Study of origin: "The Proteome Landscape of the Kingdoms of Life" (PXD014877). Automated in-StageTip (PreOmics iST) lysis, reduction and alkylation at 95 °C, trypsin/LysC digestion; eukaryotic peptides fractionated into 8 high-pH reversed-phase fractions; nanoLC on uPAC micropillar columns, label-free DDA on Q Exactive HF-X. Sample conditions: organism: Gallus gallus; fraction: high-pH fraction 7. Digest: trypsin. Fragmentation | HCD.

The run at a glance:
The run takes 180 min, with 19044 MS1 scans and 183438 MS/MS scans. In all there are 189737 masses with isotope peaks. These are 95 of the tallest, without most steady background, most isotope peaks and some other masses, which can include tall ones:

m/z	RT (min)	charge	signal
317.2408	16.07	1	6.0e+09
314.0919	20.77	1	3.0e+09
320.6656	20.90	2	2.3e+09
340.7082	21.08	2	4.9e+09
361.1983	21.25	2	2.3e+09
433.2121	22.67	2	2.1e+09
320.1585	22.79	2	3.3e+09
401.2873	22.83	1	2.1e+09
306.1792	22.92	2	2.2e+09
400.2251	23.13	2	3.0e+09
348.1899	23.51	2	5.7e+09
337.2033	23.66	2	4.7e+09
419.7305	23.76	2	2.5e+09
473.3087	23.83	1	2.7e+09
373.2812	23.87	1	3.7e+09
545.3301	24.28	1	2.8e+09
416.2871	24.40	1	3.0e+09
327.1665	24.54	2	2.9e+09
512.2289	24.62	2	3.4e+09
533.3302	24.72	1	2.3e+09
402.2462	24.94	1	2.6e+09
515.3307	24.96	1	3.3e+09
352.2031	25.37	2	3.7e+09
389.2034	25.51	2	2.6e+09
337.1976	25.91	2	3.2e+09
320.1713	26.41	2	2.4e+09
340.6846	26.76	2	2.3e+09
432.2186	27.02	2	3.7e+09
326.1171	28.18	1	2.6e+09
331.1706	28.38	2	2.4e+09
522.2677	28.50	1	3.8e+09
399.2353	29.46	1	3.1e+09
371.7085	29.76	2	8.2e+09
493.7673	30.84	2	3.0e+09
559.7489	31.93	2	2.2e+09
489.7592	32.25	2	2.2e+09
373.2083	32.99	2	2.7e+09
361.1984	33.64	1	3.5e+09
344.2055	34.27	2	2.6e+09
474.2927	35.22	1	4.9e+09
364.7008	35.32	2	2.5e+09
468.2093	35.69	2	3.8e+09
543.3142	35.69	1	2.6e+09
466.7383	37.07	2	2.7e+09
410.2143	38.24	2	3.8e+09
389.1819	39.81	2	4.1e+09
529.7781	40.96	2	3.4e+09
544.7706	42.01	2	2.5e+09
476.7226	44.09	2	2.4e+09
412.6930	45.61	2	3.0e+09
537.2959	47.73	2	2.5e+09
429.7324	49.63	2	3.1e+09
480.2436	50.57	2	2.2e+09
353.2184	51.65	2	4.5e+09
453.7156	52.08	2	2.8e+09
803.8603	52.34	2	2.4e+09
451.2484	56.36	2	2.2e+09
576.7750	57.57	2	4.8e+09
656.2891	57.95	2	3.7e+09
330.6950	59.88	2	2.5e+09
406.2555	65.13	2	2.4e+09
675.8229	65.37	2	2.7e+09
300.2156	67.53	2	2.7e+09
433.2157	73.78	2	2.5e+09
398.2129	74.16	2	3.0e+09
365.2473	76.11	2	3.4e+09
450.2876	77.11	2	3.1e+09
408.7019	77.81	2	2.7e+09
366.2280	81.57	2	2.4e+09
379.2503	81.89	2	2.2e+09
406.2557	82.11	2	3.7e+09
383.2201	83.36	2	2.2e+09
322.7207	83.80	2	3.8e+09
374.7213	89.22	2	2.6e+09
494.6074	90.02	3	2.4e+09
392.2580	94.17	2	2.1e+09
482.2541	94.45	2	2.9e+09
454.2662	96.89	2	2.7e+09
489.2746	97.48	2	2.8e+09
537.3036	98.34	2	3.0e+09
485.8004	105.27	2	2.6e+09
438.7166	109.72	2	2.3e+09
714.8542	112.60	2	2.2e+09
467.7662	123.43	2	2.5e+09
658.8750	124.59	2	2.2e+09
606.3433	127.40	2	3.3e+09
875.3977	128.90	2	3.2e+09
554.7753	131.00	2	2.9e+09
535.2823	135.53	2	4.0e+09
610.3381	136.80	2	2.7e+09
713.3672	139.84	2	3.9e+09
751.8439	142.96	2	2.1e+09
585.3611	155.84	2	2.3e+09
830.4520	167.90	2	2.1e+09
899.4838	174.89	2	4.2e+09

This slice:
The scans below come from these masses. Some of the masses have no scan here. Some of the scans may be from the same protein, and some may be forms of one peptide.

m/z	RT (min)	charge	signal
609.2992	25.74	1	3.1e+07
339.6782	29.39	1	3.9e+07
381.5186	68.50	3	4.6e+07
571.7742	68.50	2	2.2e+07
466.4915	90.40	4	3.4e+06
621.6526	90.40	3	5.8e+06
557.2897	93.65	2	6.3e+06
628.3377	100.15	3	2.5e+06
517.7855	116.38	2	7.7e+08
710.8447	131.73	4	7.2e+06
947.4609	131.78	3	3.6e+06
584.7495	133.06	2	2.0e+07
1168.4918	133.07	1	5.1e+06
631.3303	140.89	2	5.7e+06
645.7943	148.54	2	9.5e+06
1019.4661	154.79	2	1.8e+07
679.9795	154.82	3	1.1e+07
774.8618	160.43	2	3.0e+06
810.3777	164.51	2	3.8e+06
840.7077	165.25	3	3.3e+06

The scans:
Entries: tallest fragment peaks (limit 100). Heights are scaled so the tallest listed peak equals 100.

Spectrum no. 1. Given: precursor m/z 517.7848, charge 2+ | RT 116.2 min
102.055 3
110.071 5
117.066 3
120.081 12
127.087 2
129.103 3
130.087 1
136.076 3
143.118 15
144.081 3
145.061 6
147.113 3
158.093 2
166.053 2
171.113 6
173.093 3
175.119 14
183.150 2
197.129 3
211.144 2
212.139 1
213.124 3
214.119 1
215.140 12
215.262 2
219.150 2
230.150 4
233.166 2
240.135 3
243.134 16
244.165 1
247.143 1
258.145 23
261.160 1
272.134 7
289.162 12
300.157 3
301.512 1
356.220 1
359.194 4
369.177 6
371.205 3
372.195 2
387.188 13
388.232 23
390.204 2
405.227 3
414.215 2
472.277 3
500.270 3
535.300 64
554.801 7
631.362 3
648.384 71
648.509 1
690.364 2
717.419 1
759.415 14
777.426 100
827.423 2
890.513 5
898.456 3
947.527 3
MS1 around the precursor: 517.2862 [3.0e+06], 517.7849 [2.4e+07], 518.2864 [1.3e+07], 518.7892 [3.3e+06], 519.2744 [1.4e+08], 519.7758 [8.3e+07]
Peaks accounted for:
777.426 y(6)
648.384 y(5)
535.300 y(4)
388.232 y(3)
258.145 b(3)
243.134 IE internal
143.118 GI-CO internal
759.415 y(6)-H2O
175.119 y(1)
387.188 b(4)
120.081 imm(F)
215.140 IE-CO internal
289.162 y(2)
272.134 y(2)-NH3
369.177 b(4)-H2O
171.113 GI internal
145.061 b(2)
890.513 y(7)
230.150 a(3)
359.194 a(4)
240.135 b(3)-H2O
947.527 y(8)
472.277 a(5)
300.157 GIE internal
102.055 imm(E)
117.066 a(2)
371.205 y(3)-NH3
500.270 b(5)
631.362 y(5)-NH3
390.204 ELF internal
158.093 y(1)-NH3
219.150 FV-CO internal
372.195 ELF-H2O internal
233.166 LF-CO internal
214.119 VN internal
261.160 LF internal
356.220 IEL internal
247.143 FV internal
Suggested sequence: SGIELFVNR
Probability correct: 0.99

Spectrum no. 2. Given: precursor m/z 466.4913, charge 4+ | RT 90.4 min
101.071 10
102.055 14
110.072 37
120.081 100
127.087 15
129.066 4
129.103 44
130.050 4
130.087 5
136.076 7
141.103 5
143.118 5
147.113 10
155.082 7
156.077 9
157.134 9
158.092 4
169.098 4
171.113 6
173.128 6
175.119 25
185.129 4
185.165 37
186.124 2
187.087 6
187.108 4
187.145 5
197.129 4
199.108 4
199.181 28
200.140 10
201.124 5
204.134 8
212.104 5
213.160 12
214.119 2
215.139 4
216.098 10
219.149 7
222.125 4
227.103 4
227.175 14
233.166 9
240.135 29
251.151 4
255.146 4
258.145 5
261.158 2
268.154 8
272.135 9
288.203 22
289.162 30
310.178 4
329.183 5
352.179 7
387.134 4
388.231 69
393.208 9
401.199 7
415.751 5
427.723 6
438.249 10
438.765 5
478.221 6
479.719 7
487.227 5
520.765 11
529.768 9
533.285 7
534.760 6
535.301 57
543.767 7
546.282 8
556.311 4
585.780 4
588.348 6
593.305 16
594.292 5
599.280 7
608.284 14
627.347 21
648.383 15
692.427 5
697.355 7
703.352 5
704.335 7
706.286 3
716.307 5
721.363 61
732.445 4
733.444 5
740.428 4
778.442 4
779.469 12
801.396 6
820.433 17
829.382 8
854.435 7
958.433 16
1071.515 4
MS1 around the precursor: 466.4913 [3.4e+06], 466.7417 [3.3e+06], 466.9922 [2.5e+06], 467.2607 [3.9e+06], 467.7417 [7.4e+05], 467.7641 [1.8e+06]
Against scan 1, this peptide measures about 828.38 Da heavier. Recurring here: that scan's y(1), y(2), y(3), y(4) and y(5).
Peaks accounted for:
120.081 imm(F)
388.231 y(3)
535.301 y(4)
289.162 y(2)
240.135 b(2)-H2O
175.119 y(1)
648.383 y(5)
608.284 b(10)^2
102.055 a(1)
272.135 y(2)-NH3
268.154 y(4)^2
829.382 b(6)
543.767 b(9)^2
599.280 b(10)-H2O^2
534.760 b(9)-H2O^2
801.396 a(6)
478.221 b(8)-H2O^2
487.227 b(8)^2
258.145 b(2)
716.307 PEC(cam)K(cam)SG internal
169.098 b(3)-H2O^2
387.134 PEC(cam) internal
158.092 y(1)-NH3
Suggested sequence: EKPEC(cam)K(cam)SGIELFVNR
Probability correct: 0.65
Could also be: EKPE(cam)C(cam)KSGIELFVNR (0.05); something unlisted (0.30)

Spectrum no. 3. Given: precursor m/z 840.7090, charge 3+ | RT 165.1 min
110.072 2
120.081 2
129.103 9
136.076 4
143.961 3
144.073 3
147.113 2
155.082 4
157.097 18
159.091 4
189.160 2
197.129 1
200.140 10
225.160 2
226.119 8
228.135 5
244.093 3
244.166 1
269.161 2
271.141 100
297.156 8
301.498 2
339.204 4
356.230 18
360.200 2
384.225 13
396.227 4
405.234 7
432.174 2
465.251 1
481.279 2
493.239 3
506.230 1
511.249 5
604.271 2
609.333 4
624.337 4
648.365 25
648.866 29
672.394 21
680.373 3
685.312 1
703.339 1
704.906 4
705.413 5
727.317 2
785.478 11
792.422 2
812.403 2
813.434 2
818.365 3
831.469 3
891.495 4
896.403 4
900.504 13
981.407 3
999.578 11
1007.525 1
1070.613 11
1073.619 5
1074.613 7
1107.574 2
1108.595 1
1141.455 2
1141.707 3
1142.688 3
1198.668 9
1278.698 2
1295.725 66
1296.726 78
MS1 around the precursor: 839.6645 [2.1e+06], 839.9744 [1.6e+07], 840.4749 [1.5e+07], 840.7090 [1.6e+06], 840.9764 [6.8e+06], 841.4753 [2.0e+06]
Peaks accounted for:
896.403 b(7)
136.076 imm(Y)
159.091 imm(W)
818.365 y(7)
1141.455 y(9)
110.072 imm(H)
360.200 y(3)
604.271 y(5)
703.339 y(6)
Suggested sequence: HWIVDNMPVTWC(cam)YDVEDGQR
Probability correct: 0.60
Could also be: something unlisted (0.40)

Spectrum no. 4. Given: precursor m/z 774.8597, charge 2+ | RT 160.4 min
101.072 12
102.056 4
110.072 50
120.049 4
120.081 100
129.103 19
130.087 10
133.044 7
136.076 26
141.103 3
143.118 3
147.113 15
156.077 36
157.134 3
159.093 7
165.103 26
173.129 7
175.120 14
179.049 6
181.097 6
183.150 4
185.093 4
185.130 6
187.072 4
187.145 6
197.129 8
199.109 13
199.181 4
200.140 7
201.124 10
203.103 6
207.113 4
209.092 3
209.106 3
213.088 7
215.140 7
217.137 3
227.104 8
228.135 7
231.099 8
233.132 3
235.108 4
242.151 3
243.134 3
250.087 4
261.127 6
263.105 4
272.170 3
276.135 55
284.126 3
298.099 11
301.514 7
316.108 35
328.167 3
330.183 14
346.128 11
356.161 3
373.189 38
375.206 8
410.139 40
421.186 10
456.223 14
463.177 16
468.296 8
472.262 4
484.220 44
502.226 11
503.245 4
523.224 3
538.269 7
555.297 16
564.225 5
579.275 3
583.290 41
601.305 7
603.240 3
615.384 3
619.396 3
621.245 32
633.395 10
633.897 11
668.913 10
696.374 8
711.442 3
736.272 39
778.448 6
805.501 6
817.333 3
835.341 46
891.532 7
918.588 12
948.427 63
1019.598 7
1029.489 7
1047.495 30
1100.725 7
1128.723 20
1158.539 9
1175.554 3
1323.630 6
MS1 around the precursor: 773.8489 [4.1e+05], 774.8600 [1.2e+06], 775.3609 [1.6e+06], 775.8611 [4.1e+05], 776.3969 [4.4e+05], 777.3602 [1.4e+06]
Peaks accounted for:
120.081 imm(F)
948.427 y(8)
276.135 FQ internal
110.072 imm(H)
835.341 y(7)
484.220 b(4)-H2O
583.290 b(5)-H2O
736.272 y(6)
373.189 PFQ internal
156.077 y(1)
316.108 y(2)
621.245 y(5)
1047.495 y(9)
463.177 y(3)
199.109 a(2)
101.072 imm(Q)
502.226 b(4)
298.099 y(2)-H2O
696.374 b(6)-H2O
227.104 b(2)
375.206 FQV internal
228.135 QV internal
200.140 QV-CO internal
601.305 b(5)
1029.489 y(9)-H2O
133.044 imm(C(cam))
564.225 y(4)
102.056 a(1)
603.240 y(5)-H2O
1175.554 y(10)
356.161 b(3)-H2O
209.092 b(2)-H2O
817.333 y(7)-H2O
579.275 y(10)-H2O^2
Suggested sequence: EPFQVLVDGTFC(cam)H
Probability correct: 0.99

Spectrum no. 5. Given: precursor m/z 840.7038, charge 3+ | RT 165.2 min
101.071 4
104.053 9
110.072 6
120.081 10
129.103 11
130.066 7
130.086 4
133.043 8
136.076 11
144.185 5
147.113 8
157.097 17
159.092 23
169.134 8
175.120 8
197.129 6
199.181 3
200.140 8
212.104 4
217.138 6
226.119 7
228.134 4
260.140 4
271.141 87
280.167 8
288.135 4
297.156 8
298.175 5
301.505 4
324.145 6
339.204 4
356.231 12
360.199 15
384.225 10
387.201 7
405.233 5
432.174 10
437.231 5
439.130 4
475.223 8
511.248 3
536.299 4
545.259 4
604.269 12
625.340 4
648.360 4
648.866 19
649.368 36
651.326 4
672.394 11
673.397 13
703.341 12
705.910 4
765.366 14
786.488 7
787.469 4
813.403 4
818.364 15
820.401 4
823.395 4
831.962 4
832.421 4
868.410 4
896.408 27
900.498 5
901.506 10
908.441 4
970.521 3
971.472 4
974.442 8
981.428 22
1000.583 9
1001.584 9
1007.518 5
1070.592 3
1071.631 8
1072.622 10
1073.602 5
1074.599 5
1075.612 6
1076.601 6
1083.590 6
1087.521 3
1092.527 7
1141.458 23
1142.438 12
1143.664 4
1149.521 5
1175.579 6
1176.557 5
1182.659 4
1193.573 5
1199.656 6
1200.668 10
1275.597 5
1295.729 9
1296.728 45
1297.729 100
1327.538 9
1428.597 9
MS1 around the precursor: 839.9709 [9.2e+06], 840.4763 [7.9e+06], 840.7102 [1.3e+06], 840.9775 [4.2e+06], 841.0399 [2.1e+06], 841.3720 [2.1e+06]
Peaks accounted for:
896.408 b(7)
1141.458 y(9)
159.092 imm(W)
981.428 y(8)
818.364 y(7)
360.199 y(3)
765.366 b(6)
703.341 y(6)
604.269 y(5)
136.076 imm(Y)
1327.538 y(10)
104.053 imm(M)
1428.597 y(11)
133.043 imm(C(cam))
175.120 y(1)
475.223 y(4)
280.167 PVT-H2O internal
1092.527 b(9)
387.201 VTW internal
110.072 imm(H)
324.145 b(2)
1176.557 b(10)-NH3
1193.573 b(10)
437.231 b(3)
298.175 PVT internal
101.071 imm(Q)
868.410 a(7)
536.299 b(4)
651.326 b(5)
439.130 C(cam)YD internal
Suggested sequence: HWIVDNMPVTWC(cam)YDVEDGQR
Probability correct: 0.99

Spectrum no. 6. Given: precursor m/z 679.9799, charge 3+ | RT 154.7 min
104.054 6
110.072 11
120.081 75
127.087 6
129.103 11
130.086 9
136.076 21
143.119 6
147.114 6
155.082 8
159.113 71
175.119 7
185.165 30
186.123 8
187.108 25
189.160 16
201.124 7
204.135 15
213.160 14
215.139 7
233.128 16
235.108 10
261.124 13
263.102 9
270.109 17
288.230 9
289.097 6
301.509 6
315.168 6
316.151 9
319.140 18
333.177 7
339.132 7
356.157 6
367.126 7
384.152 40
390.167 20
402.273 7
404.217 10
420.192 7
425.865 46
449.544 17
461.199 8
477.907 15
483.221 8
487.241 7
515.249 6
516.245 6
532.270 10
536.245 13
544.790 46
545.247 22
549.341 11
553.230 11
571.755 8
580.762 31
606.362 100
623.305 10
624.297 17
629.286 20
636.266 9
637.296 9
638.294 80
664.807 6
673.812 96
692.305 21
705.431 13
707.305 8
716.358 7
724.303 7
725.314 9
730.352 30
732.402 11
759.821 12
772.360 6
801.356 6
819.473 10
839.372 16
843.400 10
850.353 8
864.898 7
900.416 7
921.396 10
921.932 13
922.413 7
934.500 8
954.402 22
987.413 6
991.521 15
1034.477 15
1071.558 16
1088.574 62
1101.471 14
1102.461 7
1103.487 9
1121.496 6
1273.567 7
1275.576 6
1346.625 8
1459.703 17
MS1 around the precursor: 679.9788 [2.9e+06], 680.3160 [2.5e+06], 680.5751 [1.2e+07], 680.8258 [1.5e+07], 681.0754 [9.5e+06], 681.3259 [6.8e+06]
Peaks accounted for:
120.081 imm(F)
185.165 a(2)
187.108 y(2)-NH3
954.402 y(8)
692.305 y(6)
136.076 imm(Y)
390.167 PYE internal
839.372 y(7)
204.135 y(2)
213.160 b(2)
1101.471 y(9)
129.103 y(1)-H2O
553.230 PYEY internal
532.270 y(5)
404.217 y(4)
130.086 y(1)-NH3
316.151 y(3)-NH3
725.314 PYEYTA internal
186.123 y(2)-H2O
1346.625 b(11)
333.177 y(3)
1273.567 y(11)
420.192 y(7)^2
147.114 y(1)
515.249 y(5)-NH3
315.168 y(3)-H2O
Suggested sequence: VLPYEYTAFDFC(cam)QAEGK
Probability correct: 0.99

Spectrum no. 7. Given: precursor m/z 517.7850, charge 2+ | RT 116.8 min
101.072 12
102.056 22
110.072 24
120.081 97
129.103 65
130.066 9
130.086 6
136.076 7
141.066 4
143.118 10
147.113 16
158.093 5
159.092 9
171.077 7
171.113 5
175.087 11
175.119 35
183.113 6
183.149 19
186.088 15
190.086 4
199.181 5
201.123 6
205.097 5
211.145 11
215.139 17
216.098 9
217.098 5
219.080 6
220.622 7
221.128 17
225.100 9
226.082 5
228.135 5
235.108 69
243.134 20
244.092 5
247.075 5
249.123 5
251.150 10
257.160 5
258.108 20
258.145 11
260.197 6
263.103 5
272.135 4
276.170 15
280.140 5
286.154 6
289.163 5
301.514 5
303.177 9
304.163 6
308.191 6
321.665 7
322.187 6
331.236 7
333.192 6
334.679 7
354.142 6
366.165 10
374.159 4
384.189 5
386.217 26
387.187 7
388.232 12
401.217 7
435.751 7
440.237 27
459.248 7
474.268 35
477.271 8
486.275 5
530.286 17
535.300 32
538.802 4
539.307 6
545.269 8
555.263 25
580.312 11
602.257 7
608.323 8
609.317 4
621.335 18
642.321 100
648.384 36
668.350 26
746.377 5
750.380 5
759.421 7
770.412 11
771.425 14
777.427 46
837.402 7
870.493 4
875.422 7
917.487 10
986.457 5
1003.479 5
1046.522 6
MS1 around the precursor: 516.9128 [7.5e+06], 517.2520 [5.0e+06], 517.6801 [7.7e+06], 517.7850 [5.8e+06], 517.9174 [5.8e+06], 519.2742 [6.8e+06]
Same precursor as scan 1. The peaks in common include scan 1's b(3), b(4), y(1), y(2), y(3), y(4), y(5) and y(6).
Peaks accounted for:
120.081 imm(F)
777.427 y(6)
648.384 y(5)
474.268 y(8)^2
175.119 y(1)
535.300 y(4)
102.056 imm(E)
388.232 y(3)
258.145 b(3)
387.187 b(4)
759.421 y(6)-H2O
289.163 y(2)
158.093 y(1)-NH3
272.135 y(2)-NH3
Suggested sequence: SGIELFVNR
Probability correct: 0.99

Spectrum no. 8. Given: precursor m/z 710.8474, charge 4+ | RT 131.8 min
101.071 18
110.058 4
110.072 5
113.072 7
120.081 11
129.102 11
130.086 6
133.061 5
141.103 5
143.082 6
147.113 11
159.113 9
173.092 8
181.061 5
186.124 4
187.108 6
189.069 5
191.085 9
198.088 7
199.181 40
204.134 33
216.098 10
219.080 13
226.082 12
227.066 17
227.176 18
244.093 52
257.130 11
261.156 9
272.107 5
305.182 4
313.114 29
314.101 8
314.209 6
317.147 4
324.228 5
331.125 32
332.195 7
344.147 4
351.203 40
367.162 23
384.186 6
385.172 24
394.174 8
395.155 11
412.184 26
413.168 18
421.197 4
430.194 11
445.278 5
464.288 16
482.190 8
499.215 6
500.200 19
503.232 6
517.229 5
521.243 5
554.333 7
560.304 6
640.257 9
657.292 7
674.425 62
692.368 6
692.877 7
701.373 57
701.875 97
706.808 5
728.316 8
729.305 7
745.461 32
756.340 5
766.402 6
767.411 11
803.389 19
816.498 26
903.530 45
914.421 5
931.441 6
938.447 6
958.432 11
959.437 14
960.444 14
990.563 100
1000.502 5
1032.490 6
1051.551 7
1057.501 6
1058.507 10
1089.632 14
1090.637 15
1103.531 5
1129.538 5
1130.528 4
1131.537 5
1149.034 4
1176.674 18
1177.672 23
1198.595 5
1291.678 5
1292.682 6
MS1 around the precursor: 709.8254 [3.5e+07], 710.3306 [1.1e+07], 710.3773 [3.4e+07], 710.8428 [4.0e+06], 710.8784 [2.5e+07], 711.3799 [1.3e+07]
Peaks accounted for:
199.181 a(2)
803.389 y(7)
227.176 b(2)
101.071 imm(Q)
147.113 y(1)
120.081 imm(F)
129.102 y(1)-H2O
261.156 y(2)
332.195 y(3)
130.086 y(1)-NH3
560.304 y(5)
931.441 y(8)
1032.490 y(9)
314.209 b(3)
1103.531 y(10)
914.421 y(8)-NH3
445.278 y(4)
110.072 imm(H)
1149.034 y(20)^2
Suggested sequence: LLSMVEEGNPHHFFVATQDQDLANK
Probability correct: 0.90

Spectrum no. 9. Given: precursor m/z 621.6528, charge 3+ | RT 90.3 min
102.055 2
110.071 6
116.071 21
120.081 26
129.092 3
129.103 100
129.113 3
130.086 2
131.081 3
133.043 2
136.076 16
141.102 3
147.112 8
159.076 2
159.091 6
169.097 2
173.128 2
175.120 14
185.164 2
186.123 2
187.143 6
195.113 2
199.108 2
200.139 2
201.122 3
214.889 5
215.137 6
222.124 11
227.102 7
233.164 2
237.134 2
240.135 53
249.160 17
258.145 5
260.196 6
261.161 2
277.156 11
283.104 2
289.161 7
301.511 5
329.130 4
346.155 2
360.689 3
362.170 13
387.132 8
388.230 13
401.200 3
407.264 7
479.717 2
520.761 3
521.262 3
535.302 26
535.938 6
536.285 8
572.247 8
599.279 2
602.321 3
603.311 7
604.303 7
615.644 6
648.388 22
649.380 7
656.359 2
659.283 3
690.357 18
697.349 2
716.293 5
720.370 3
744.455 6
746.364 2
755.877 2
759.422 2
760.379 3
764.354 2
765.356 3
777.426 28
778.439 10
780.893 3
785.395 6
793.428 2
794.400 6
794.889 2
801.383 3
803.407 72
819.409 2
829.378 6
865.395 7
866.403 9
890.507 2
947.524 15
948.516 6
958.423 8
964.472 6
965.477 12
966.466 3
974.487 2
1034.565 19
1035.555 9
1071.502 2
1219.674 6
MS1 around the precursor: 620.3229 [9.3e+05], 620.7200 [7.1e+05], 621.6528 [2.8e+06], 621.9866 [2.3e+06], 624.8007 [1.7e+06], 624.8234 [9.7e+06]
Compared with scan 7, the neutral mass is about 828.38 Da heavier. Shared peaks include scan 7's y(1), y(2), y(3), y(4), y(5) and y(6).
Peaks accounted for:
803.407 y(13)^2
240.135 b(2)-H2O
777.426 y(6)
120.081 imm(F)
535.302 y(4)
648.388 y(5)
1034.565 y(9)
690.357 y(11)^2
947.524 y(8)
175.120 y(1)
388.230 y(3)
572.247 PEC(cam)K(cam) internal
387.132 PEC(cam) internal
227.102 PE internal
289.161 y(2)
794.400 y(13)-H2O^2
829.378 b(6)
535.938 y(13)^3
615.644 parent-H2O^3
1219.674 y(10)
258.145 b(2)
659.283 PEC(cam)K(cam)S internal
129.113 imm(R)
599.279 b(10)-H2O^2
346.155 C(cam)K(cam) internal
759.422 y(6)-H2O
133.043 imm(C(cam))
102.055 a(1)
890.507 y(7)
169.097 b(3)-H2O^2
233.164 LF-CO internal
746.364 y(12)-NH3^2
199.108 PE-CO internal
261.161 LF internal
794.889 y(13)-NH3^2
Suggested sequence: EKPEC(cam)K(cam)SGIELFVNR
Probability correct: 0.90

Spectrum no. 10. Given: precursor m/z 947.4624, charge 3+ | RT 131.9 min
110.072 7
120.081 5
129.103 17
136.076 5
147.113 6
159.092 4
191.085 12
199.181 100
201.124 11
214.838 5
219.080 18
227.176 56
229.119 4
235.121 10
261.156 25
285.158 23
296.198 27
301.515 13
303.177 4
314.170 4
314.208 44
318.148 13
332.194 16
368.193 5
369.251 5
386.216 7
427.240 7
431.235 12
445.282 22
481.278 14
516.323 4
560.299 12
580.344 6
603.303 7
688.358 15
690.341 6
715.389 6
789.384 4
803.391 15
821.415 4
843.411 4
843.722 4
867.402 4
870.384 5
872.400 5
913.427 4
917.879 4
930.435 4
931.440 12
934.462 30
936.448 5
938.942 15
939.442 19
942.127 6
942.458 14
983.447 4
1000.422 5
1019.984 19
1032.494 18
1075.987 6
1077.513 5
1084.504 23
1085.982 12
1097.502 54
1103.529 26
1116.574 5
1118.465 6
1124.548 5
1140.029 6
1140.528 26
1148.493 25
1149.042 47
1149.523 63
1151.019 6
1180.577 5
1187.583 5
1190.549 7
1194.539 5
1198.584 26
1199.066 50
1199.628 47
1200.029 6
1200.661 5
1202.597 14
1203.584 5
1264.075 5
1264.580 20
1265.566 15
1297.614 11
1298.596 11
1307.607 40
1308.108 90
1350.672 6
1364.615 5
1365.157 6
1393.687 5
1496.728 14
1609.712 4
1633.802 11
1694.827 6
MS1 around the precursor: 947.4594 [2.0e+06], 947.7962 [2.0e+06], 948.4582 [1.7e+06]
Same neutral mass as scan 8, at another charge and at about the same time. Recurring here: that scan's y(3), y(4), y(5), y(7), y(8), y(9), y(10) and y(20)^2.
Peaks accounted for:
199.181 a(2)
1308.108 y(23)^2 13C
227.176 b(2)
1149.042 y(20)^2
314.208 b(3)
1307.607 y(23)^2
934.462 y(16)^2
296.198 b(3)-H2O
1103.529 y(10)
1140.528 y(20)-NH3^2
1198.584 y(21)^2
261.156 y(2)
1084.504 y(19)^2
445.282 y(4)
1019.984 y(18)^2
219.080 SM internal
1032.494 y(9)
129.103 y(1)-H2O
332.194 y(3)
803.391 y(7)
688.358 y(6)
1496.728 y(13)
1202.597 y(11)
318.148 SMV internal
931.440 y(8)
560.299 y(5)
431.235 LSMV internal
191.085 SM-CO internal
201.124 LS internal
1633.802 y(14)
1298.596 y(23)-H2O^2
235.121 PH internal
427.240 b(4)-H2O
110.072 imm(H)
1190.549 b(11)-NH3
1075.987 y(19)-NH3^2
1140.029 y(20)-H2O^2
147.113 y(1)
120.081 imm(F)
1264.075 y(22)^2
913.427 y(8)-H2O
229.119 VE internal
Suggested sequence: LLSMVEEGNPHHFFVATQDQDLANK
Probability correct: 0.99

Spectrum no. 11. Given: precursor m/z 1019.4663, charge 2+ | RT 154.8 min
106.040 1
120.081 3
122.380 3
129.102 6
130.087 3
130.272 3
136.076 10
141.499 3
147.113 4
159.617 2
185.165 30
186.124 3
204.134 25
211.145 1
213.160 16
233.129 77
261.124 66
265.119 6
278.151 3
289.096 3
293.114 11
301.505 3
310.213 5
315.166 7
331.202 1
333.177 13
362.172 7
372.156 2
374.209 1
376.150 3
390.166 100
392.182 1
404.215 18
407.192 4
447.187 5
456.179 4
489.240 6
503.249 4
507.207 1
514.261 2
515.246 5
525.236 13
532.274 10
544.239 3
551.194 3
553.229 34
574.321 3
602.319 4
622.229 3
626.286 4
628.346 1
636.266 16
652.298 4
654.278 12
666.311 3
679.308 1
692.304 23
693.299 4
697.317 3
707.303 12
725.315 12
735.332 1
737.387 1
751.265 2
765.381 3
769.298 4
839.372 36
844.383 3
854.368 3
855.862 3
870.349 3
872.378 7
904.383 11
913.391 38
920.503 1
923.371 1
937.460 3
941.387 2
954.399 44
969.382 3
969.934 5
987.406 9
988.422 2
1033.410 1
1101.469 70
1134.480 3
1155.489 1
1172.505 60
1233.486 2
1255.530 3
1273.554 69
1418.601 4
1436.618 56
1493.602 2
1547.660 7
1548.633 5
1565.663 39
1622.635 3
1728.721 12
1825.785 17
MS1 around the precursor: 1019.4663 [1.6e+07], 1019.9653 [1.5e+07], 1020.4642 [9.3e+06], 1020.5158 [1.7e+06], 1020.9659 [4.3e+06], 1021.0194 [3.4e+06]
The same neutral mass as scan 6, in a different charge state and at about the same time. Recurring here: scan 6's y(3), y(4), y(5), y(6), y(7), y(8), y(9) and y(11).
Peaks accounted for:
390.166 PYE internal
233.129 PY-CO internal
1101.469 y(9)
1273.554 y(11)
261.124 PY internal
1172.505 y(10)
1436.618 y(12)
954.399 y(8)
1565.663 y(13)
913.391 y(15)^2
839.372 y(7)
553.229 PYEY internal
185.165 a(2)
204.134 y(2)
692.304 y(6)
404.215 y(4)
1825.785 y(15)
213.160 b(2)
333.177 y(3)
725.315 PYEYTA internal
654.278 PYEYT internal
1728.721 y(14)
904.383 y(15)-H2O^2
293.114 YE internal
136.076 imm(Y)
532.274 y(5)
315.166 y(3)-H2O
1547.660 y(13)-H2O
265.119 YT internal
129.102 y(1)-H2O
515.246 y(5)-NH3
310.213 b(3)
969.934 y(16)^2
1548.633 y(13)-NH3
1418.601 y(12)-H2O
456.179 YEY internal
503.249 LPYE internal
602.319 b(5)
147.113 y(1)
765.381 b(6)
574.321 a(5)
289.096 C(cam)Q internal
855.862 y(14)-H2O^2
937.460 b(8)
551.194 DFC(cam)Q internal
130.087 y(1)-NH3
120.081 imm(F)
186.124 y(2)-H2O
514.261 y(5)-H2O
372.156 PYE-H2O internal
211.145 LP internal
1155.489 y(10)-NH3
737.387 a(6)
374.209 LPY internal
Suggested sequence: VLPYEYTAFDFC(cam)QAEGK
Probability correct: 0.99

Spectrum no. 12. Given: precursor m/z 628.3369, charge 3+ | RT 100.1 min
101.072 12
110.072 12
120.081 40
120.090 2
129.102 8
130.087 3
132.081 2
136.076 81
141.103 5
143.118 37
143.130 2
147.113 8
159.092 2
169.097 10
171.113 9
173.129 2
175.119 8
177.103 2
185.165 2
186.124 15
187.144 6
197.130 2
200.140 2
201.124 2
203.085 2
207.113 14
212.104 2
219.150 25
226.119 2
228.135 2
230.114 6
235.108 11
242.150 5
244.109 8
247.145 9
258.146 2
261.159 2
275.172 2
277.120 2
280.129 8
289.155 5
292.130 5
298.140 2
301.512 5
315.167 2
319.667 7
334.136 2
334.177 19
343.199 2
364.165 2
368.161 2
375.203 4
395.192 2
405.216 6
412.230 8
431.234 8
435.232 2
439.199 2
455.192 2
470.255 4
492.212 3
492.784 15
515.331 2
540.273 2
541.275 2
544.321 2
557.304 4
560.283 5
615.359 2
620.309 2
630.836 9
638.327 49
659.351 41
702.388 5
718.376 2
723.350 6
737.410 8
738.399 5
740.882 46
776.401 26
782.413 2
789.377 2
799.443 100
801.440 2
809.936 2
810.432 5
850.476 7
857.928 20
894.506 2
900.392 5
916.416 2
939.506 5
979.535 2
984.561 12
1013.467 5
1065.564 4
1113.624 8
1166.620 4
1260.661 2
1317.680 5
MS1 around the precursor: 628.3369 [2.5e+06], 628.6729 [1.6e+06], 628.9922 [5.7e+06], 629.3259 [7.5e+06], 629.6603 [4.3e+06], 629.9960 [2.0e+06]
Peaks accounted for:
638.327 y(5)
120.081 imm(F)
219.150 a(2)
110.072 imm(H)
101.072 imm(Q)
247.145 b(2)
129.102 y(1)-H2O
147.113 y(1)
412.230 y(3)
319.667 y(5)^2
850.476 y(7)
810.432 y(14)-NH3^2
1166.620 y(10)
375.203 b(3)
1065.564 y(9)
130.087 y(1)-NH3
364.165 PEH internal
258.146 y(2)-NH3
343.199 QTL internal
809.936 y(14)-H2O^2
541.275 y(4)
275.172 y(2)
Suggested sequence: FVQTLQTSQLVPEHQK
Probability correct: 0.99

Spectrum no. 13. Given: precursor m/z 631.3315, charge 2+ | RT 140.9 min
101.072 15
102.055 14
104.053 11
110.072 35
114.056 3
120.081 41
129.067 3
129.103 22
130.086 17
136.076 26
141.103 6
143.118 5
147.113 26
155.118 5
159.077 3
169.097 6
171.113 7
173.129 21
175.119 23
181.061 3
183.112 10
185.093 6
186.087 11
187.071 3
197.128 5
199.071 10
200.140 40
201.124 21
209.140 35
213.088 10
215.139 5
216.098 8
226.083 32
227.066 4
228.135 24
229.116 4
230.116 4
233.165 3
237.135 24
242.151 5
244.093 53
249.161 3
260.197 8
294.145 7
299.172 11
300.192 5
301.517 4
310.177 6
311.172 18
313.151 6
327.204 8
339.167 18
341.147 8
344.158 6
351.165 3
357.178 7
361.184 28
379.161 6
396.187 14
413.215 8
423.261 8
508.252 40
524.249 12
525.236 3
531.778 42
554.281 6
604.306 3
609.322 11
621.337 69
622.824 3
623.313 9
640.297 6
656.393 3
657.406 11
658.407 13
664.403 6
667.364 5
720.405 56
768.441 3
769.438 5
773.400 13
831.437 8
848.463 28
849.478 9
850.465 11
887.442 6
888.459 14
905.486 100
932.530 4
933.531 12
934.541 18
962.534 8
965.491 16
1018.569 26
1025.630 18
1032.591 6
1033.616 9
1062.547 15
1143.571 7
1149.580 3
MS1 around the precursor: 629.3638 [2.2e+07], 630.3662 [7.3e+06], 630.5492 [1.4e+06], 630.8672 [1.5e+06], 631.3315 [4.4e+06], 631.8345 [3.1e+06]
Peaks accounted for:
905.486 y(8)
621.337 y(5)
720.405 y(6)
244.093 b(2)
120.081 imm(F)
200.140 NL-CO internal
508.252 y(4)
226.083 b(2)-H2O
848.463 y(7)
361.184 y(3)
1018.569 y(9)
228.135 NL internal
175.119 y(1)
339.167 b(3)-H2O
311.172 y(5)^2
101.072 imm(Q)
396.187 b(4)-H2O
102.055 a(1)
888.459 y(8)-NH3
524.249 b(5)-H2O
186.087 GQ internal
299.172 LGQ internal
623.313 b(6)-H2O
413.215 NLGQ internal
831.437 y(7)-NH3
216.098 a(2)
171.113 LG internal
357.178 b(3)
344.158 y(3)-NH3
143.118 LG-CO internal
227.066 b(2)-NH3
622.824 parent-NH3^2
604.306 y(5)-NH3
159.077 GE-CO internal
525.236 b(5)-NH3
187.071 GE internal
Suggested sequence: ENLGQVLFGER
Probability correct: 0.99

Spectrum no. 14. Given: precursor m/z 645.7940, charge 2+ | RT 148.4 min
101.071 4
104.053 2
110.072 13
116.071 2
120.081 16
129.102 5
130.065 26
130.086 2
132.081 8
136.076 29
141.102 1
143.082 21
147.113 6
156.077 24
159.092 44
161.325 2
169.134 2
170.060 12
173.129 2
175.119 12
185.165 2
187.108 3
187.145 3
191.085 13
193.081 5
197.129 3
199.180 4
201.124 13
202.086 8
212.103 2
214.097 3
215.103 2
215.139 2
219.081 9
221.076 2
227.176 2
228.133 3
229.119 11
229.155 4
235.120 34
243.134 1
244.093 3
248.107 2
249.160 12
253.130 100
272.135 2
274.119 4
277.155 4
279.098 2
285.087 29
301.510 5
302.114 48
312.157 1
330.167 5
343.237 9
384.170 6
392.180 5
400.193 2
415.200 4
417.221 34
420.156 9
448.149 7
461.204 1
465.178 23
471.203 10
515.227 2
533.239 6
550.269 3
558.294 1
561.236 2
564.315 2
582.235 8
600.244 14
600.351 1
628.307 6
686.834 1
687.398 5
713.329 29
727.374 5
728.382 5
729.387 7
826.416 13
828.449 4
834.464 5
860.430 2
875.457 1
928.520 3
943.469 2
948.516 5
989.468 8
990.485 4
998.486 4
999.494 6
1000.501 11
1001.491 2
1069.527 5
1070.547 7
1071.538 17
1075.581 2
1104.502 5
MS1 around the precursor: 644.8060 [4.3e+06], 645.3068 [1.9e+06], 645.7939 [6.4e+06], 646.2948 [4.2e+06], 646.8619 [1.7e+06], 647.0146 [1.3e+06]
Peaks accounted for:
253.130 y(2)
302.114 b(2)
159.092 imm(W)
235.120 y(2)-H2O
713.329 y(6)
136.076 imm(Y)
156.077 y(1)
465.178 b(3)
600.244 y(5)
191.085 SM-CO internal
826.416 y(7)
110.072 imm(H)
249.160 YI-CO internal
471.203 y(4)
219.081 SM internal
989.468 y(8)
582.235 y(5)-H2O
384.170 y(3)
1104.502 y(9)
330.167 LES internal
392.180 DYI internal
274.119 a(2)
199.180 IL-CO internal
277.155 YI internal
104.053 imm(M)
279.098 DY internal
215.139 LE-CO internal
227.176 IL internal
312.157 LES-H2O internal
243.134 LE internal
461.204 LESM internal
Suggested sequence: WDYILESMPH
Probability correct: 0.99

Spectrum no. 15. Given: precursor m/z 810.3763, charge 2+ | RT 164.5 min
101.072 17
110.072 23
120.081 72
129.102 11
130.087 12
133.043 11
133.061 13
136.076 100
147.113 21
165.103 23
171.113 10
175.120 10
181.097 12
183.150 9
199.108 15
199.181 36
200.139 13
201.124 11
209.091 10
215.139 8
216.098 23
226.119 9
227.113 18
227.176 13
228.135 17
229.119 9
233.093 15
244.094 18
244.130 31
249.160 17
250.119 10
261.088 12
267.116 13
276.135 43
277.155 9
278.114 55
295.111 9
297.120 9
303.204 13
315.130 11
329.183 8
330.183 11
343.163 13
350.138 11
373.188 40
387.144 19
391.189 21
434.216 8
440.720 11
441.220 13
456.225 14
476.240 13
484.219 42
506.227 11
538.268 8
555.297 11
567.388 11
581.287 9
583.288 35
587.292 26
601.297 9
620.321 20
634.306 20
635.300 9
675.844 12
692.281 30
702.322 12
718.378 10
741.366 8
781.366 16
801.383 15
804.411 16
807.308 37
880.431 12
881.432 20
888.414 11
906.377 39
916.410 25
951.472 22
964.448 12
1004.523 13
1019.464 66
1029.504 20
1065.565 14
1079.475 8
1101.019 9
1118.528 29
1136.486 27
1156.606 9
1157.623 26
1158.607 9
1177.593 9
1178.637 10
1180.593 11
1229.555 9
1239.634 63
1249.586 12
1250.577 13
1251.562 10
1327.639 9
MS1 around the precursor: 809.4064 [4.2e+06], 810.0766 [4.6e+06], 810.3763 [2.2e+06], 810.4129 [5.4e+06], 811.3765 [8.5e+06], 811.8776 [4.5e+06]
Relative to scan 4, the neutral mass is about 71.03 Da heavier. Shared peaks include that scan's b(5). Shifted by that mass: scan 4's y(1) to 227.113 (y(2) here), y(2) to 387.144 (y(3) here), y(5) to 692.281 (y(6) here), y(6) to 807.308 (y(7) here), y(7) to 906.377 (y(8) here).
Peaks accounted for:
120.081 imm(F)
1019.464 y(9)
484.219 b(4)-H2O
373.188 PFQ internal
906.377 y(8)
807.308 y(7)
583.288 b(5)-H2O
692.281 y(6)
1118.528 y(10)
110.072 imm(H)
387.144 y(3)
227.113 y(2)
101.072 imm(Q)
199.108 a(2)
133.043 imm(C(cam))
209.091 b(2)-H2O
1229.555 y(11)-NH3
601.297 b(5)
Suggested sequence: EPFQVLVDGTFC(cam)HA
Probability correct: 0.99

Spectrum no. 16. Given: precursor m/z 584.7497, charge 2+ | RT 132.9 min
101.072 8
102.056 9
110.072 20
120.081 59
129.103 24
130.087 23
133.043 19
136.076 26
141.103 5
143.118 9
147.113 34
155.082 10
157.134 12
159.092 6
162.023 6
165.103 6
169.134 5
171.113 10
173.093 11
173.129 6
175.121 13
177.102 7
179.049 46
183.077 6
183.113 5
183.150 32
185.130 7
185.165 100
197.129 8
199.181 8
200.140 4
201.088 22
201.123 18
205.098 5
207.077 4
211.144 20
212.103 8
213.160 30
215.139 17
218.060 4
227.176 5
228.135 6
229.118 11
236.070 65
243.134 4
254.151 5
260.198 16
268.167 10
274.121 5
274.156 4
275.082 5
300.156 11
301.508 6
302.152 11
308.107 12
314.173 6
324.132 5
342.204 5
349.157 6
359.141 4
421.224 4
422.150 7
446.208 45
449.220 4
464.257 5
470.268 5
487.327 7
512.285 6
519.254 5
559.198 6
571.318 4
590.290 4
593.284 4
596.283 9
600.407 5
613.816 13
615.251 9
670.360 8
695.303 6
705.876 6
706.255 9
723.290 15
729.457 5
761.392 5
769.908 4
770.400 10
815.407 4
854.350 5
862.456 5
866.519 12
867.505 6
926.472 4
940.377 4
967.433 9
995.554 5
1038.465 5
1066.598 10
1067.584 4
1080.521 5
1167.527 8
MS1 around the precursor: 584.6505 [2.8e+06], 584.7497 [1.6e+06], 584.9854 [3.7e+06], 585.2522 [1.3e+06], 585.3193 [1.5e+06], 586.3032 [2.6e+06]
Peaks accounted for:
236.070 y(2)
120.081 imm(F)
179.049 y(1)
446.208 y(4)
133.043 imm(C(cam))
723.290 b(6)
308.107 b(2)
302.152 PGF internal
268.167 PIG internal
422.150 b(3)
559.198 b(5)-NH3
349.157 y(3)
695.303 a(6)
512.285 PGFPI internal
218.060 y(2)-H2O
Suggested sequence: FC(cam)NPGFPIGC(cam)
Probability correct: 0.99

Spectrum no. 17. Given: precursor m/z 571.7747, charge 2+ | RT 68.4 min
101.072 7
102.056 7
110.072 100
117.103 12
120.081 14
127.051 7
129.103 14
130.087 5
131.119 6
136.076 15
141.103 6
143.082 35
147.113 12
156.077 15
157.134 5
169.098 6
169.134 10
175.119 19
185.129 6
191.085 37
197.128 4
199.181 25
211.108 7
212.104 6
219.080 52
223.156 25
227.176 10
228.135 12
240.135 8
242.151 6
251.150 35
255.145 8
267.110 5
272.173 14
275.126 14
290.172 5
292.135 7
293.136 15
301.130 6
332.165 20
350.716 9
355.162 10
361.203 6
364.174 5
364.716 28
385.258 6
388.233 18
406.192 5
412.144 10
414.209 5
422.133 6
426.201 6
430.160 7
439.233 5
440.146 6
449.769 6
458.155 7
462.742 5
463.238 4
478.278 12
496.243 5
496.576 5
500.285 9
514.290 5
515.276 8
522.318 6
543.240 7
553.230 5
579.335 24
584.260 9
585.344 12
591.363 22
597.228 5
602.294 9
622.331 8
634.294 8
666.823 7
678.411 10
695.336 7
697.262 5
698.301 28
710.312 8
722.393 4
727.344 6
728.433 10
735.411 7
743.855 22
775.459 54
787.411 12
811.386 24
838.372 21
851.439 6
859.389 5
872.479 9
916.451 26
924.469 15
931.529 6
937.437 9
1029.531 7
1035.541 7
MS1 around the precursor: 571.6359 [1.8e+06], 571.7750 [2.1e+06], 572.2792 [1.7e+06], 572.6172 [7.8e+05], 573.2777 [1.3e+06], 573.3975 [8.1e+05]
Peaks accounted for:
110.072 imm(H)
219.080 b(2)
191.085 a(2)
698.301 y(5)
811.386 y(6)
332.165 b(3)
156.077 y(1)
293.136 y(2)
924.469 y(7)
136.076 imm(Y)
275.126 y(2)-H2O
584.260 y(4)
101.072 imm(Q)
406.192 y(6)^2
462.742 y(7)^2
Suggested sequence: SMLLNYQHH
Probability correct: 0.99

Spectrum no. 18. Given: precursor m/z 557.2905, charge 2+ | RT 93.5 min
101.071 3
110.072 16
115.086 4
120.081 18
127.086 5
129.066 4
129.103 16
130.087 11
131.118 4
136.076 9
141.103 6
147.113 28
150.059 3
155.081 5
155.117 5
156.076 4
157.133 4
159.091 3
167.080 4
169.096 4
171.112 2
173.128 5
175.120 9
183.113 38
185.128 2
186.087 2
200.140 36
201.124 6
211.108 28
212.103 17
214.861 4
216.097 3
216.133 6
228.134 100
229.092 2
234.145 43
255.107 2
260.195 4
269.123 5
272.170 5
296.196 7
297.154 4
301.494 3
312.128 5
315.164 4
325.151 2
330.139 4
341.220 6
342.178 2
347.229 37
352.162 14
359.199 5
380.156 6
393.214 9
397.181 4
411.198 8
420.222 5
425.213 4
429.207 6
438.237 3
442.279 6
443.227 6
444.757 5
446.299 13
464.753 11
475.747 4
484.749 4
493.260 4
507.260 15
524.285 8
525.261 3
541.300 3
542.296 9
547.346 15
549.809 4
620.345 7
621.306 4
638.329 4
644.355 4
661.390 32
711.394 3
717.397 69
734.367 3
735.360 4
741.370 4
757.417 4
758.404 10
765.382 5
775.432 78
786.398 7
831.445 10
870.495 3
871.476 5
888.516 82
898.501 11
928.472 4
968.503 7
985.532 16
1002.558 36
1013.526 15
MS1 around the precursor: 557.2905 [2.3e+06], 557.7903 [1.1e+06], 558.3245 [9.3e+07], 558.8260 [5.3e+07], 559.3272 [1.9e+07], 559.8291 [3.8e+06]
Peaks accounted for:
717.397 y(6)
147.113 y(1)
129.103 y(1)-H2O
985.532 y(9)
507.260 y(4)
130.087 y(1)-NH3
464.753 y(8)^2
831.445 y(7)
620.345 y(5)
968.503 y(9)-NH3
380.156 b(5)-NH3
359.199 y(6)^2
420.222 y(3)
493.260 y(9)^2
129.066 b(2)
484.749 y(9)-NH3^2
260.195 y(2)
397.181 b(5)
101.071 a(2)
186.087 b(3)
Suggested sequence: AGGPNPLSC(cam)LK
Probability correct: 0.99

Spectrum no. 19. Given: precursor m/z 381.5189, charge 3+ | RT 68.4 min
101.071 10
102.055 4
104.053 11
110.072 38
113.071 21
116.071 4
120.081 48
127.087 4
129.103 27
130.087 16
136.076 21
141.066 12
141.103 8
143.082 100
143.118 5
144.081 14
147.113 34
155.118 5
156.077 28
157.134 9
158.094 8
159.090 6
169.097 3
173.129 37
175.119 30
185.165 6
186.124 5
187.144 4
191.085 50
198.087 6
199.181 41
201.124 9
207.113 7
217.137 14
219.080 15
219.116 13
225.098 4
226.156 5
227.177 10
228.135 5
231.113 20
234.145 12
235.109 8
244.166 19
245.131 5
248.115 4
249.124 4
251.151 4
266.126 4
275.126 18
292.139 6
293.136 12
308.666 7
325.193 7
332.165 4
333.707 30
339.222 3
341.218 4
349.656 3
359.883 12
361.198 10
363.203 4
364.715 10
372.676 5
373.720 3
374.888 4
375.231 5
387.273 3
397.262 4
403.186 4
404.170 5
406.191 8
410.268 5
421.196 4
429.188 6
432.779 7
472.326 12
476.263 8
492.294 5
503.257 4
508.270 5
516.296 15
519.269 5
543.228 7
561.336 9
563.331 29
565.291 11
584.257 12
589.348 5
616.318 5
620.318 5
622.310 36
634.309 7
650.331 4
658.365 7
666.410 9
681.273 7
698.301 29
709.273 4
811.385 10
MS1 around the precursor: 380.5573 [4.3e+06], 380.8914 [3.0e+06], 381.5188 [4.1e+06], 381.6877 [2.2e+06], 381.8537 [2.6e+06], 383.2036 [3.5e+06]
The same neutral mass as scan 17, at another charge and at about the same time. Shared peaks include that scan's b(2), b(3), y(1), y(2), y(4), y(5), y(6) and y(6)^2.
Peaks accounted for:
191.085 a(2)
110.072 imm(H)
698.301 y(5)
156.077 y(1)
136.076 imm(Y)
275.126 y(2)-H2O
219.080 b(2)
584.257 y(4)
293.136 y(2)
104.053 imm(M)
101.071 imm(Q)
811.385 y(6)
406.191 y(6)^2
543.228 NYQH internal
681.273 y(5)-NH3
429.188 YQH internal
404.170 y(3)-NH3
421.196 y(3)
332.165 b(3)
341.218 LLN internal
403.186 y(3)-H2O
349.656 y(5)^2
Suggested sequence: SMLLNYQHH
Probability correct: 0.98

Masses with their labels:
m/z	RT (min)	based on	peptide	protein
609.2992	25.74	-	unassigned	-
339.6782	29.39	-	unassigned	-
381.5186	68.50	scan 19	SMLLNYQHH	TM9SF2
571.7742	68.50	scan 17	SMLLNYQHH	TM9SF2
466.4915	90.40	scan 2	EKPEC(cam)K(cam)SGIELFVNR (uncertain)	TM9SF2, if the peptide is right
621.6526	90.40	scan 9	EKPEC(cam)K(cam)SGIELFVNR	TM9SF2
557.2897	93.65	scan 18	AGGPNPLSC(cam)LK	UTP23
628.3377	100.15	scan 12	FVQTLQTSQLVPEHQK	UTP23
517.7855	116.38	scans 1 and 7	SGIELFVNR	TM9SF2
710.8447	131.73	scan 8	LLSMVEEGNPHHFFVATQDQDLANK	UTP23
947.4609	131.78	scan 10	LLSMVEEGNPHHFFVATQDQDLANK	UTP23
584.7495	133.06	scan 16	FC(cam)NPGFPIGC(cam)	TM9SF2
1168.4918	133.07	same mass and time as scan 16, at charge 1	FC(cam)NPGFPIGC(cam)	TM9SF2
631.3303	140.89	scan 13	ENLGQVLFGER	TM9SF2
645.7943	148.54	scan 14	WDYILESMPH	TM9SF2
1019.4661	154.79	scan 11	VLPYEYTAFDFC(cam)QAEGK	TM9SF2
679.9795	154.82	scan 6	VLPYEYTAFDFC(cam)QAEGK	TM9SF2
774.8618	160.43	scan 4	EPFQVLVDGTFC(cam)H	UTP23
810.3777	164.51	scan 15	EPFQVLVDGTFC(cam)HA	UTP23
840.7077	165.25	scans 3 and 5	HWIVDNMPVTWC(cam)YDVEDGQR	TM9SF2

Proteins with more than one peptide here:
- Scans 1, 5, 6, 7, 9, 11, 13, 14, 16, 17 and 19: 8 peptides of Transmembrane 9 superfamily member (TM9SF2, A0A8V0XMH2). These scans cover residues 40-54, 61-77, 82-92, 136-173 and 278-287 of its 654 residues. Scans 2 and 3 may belong here too.
- Scans 4, 8, 10, 12, 15 and 18: 5 peptides of rRNA-processing protein UTP23 homolog (UTP23, A0A8V0Y428). These scans cover residues 24-37, 104-128, 157-172 and 198-208 of its 246 residues.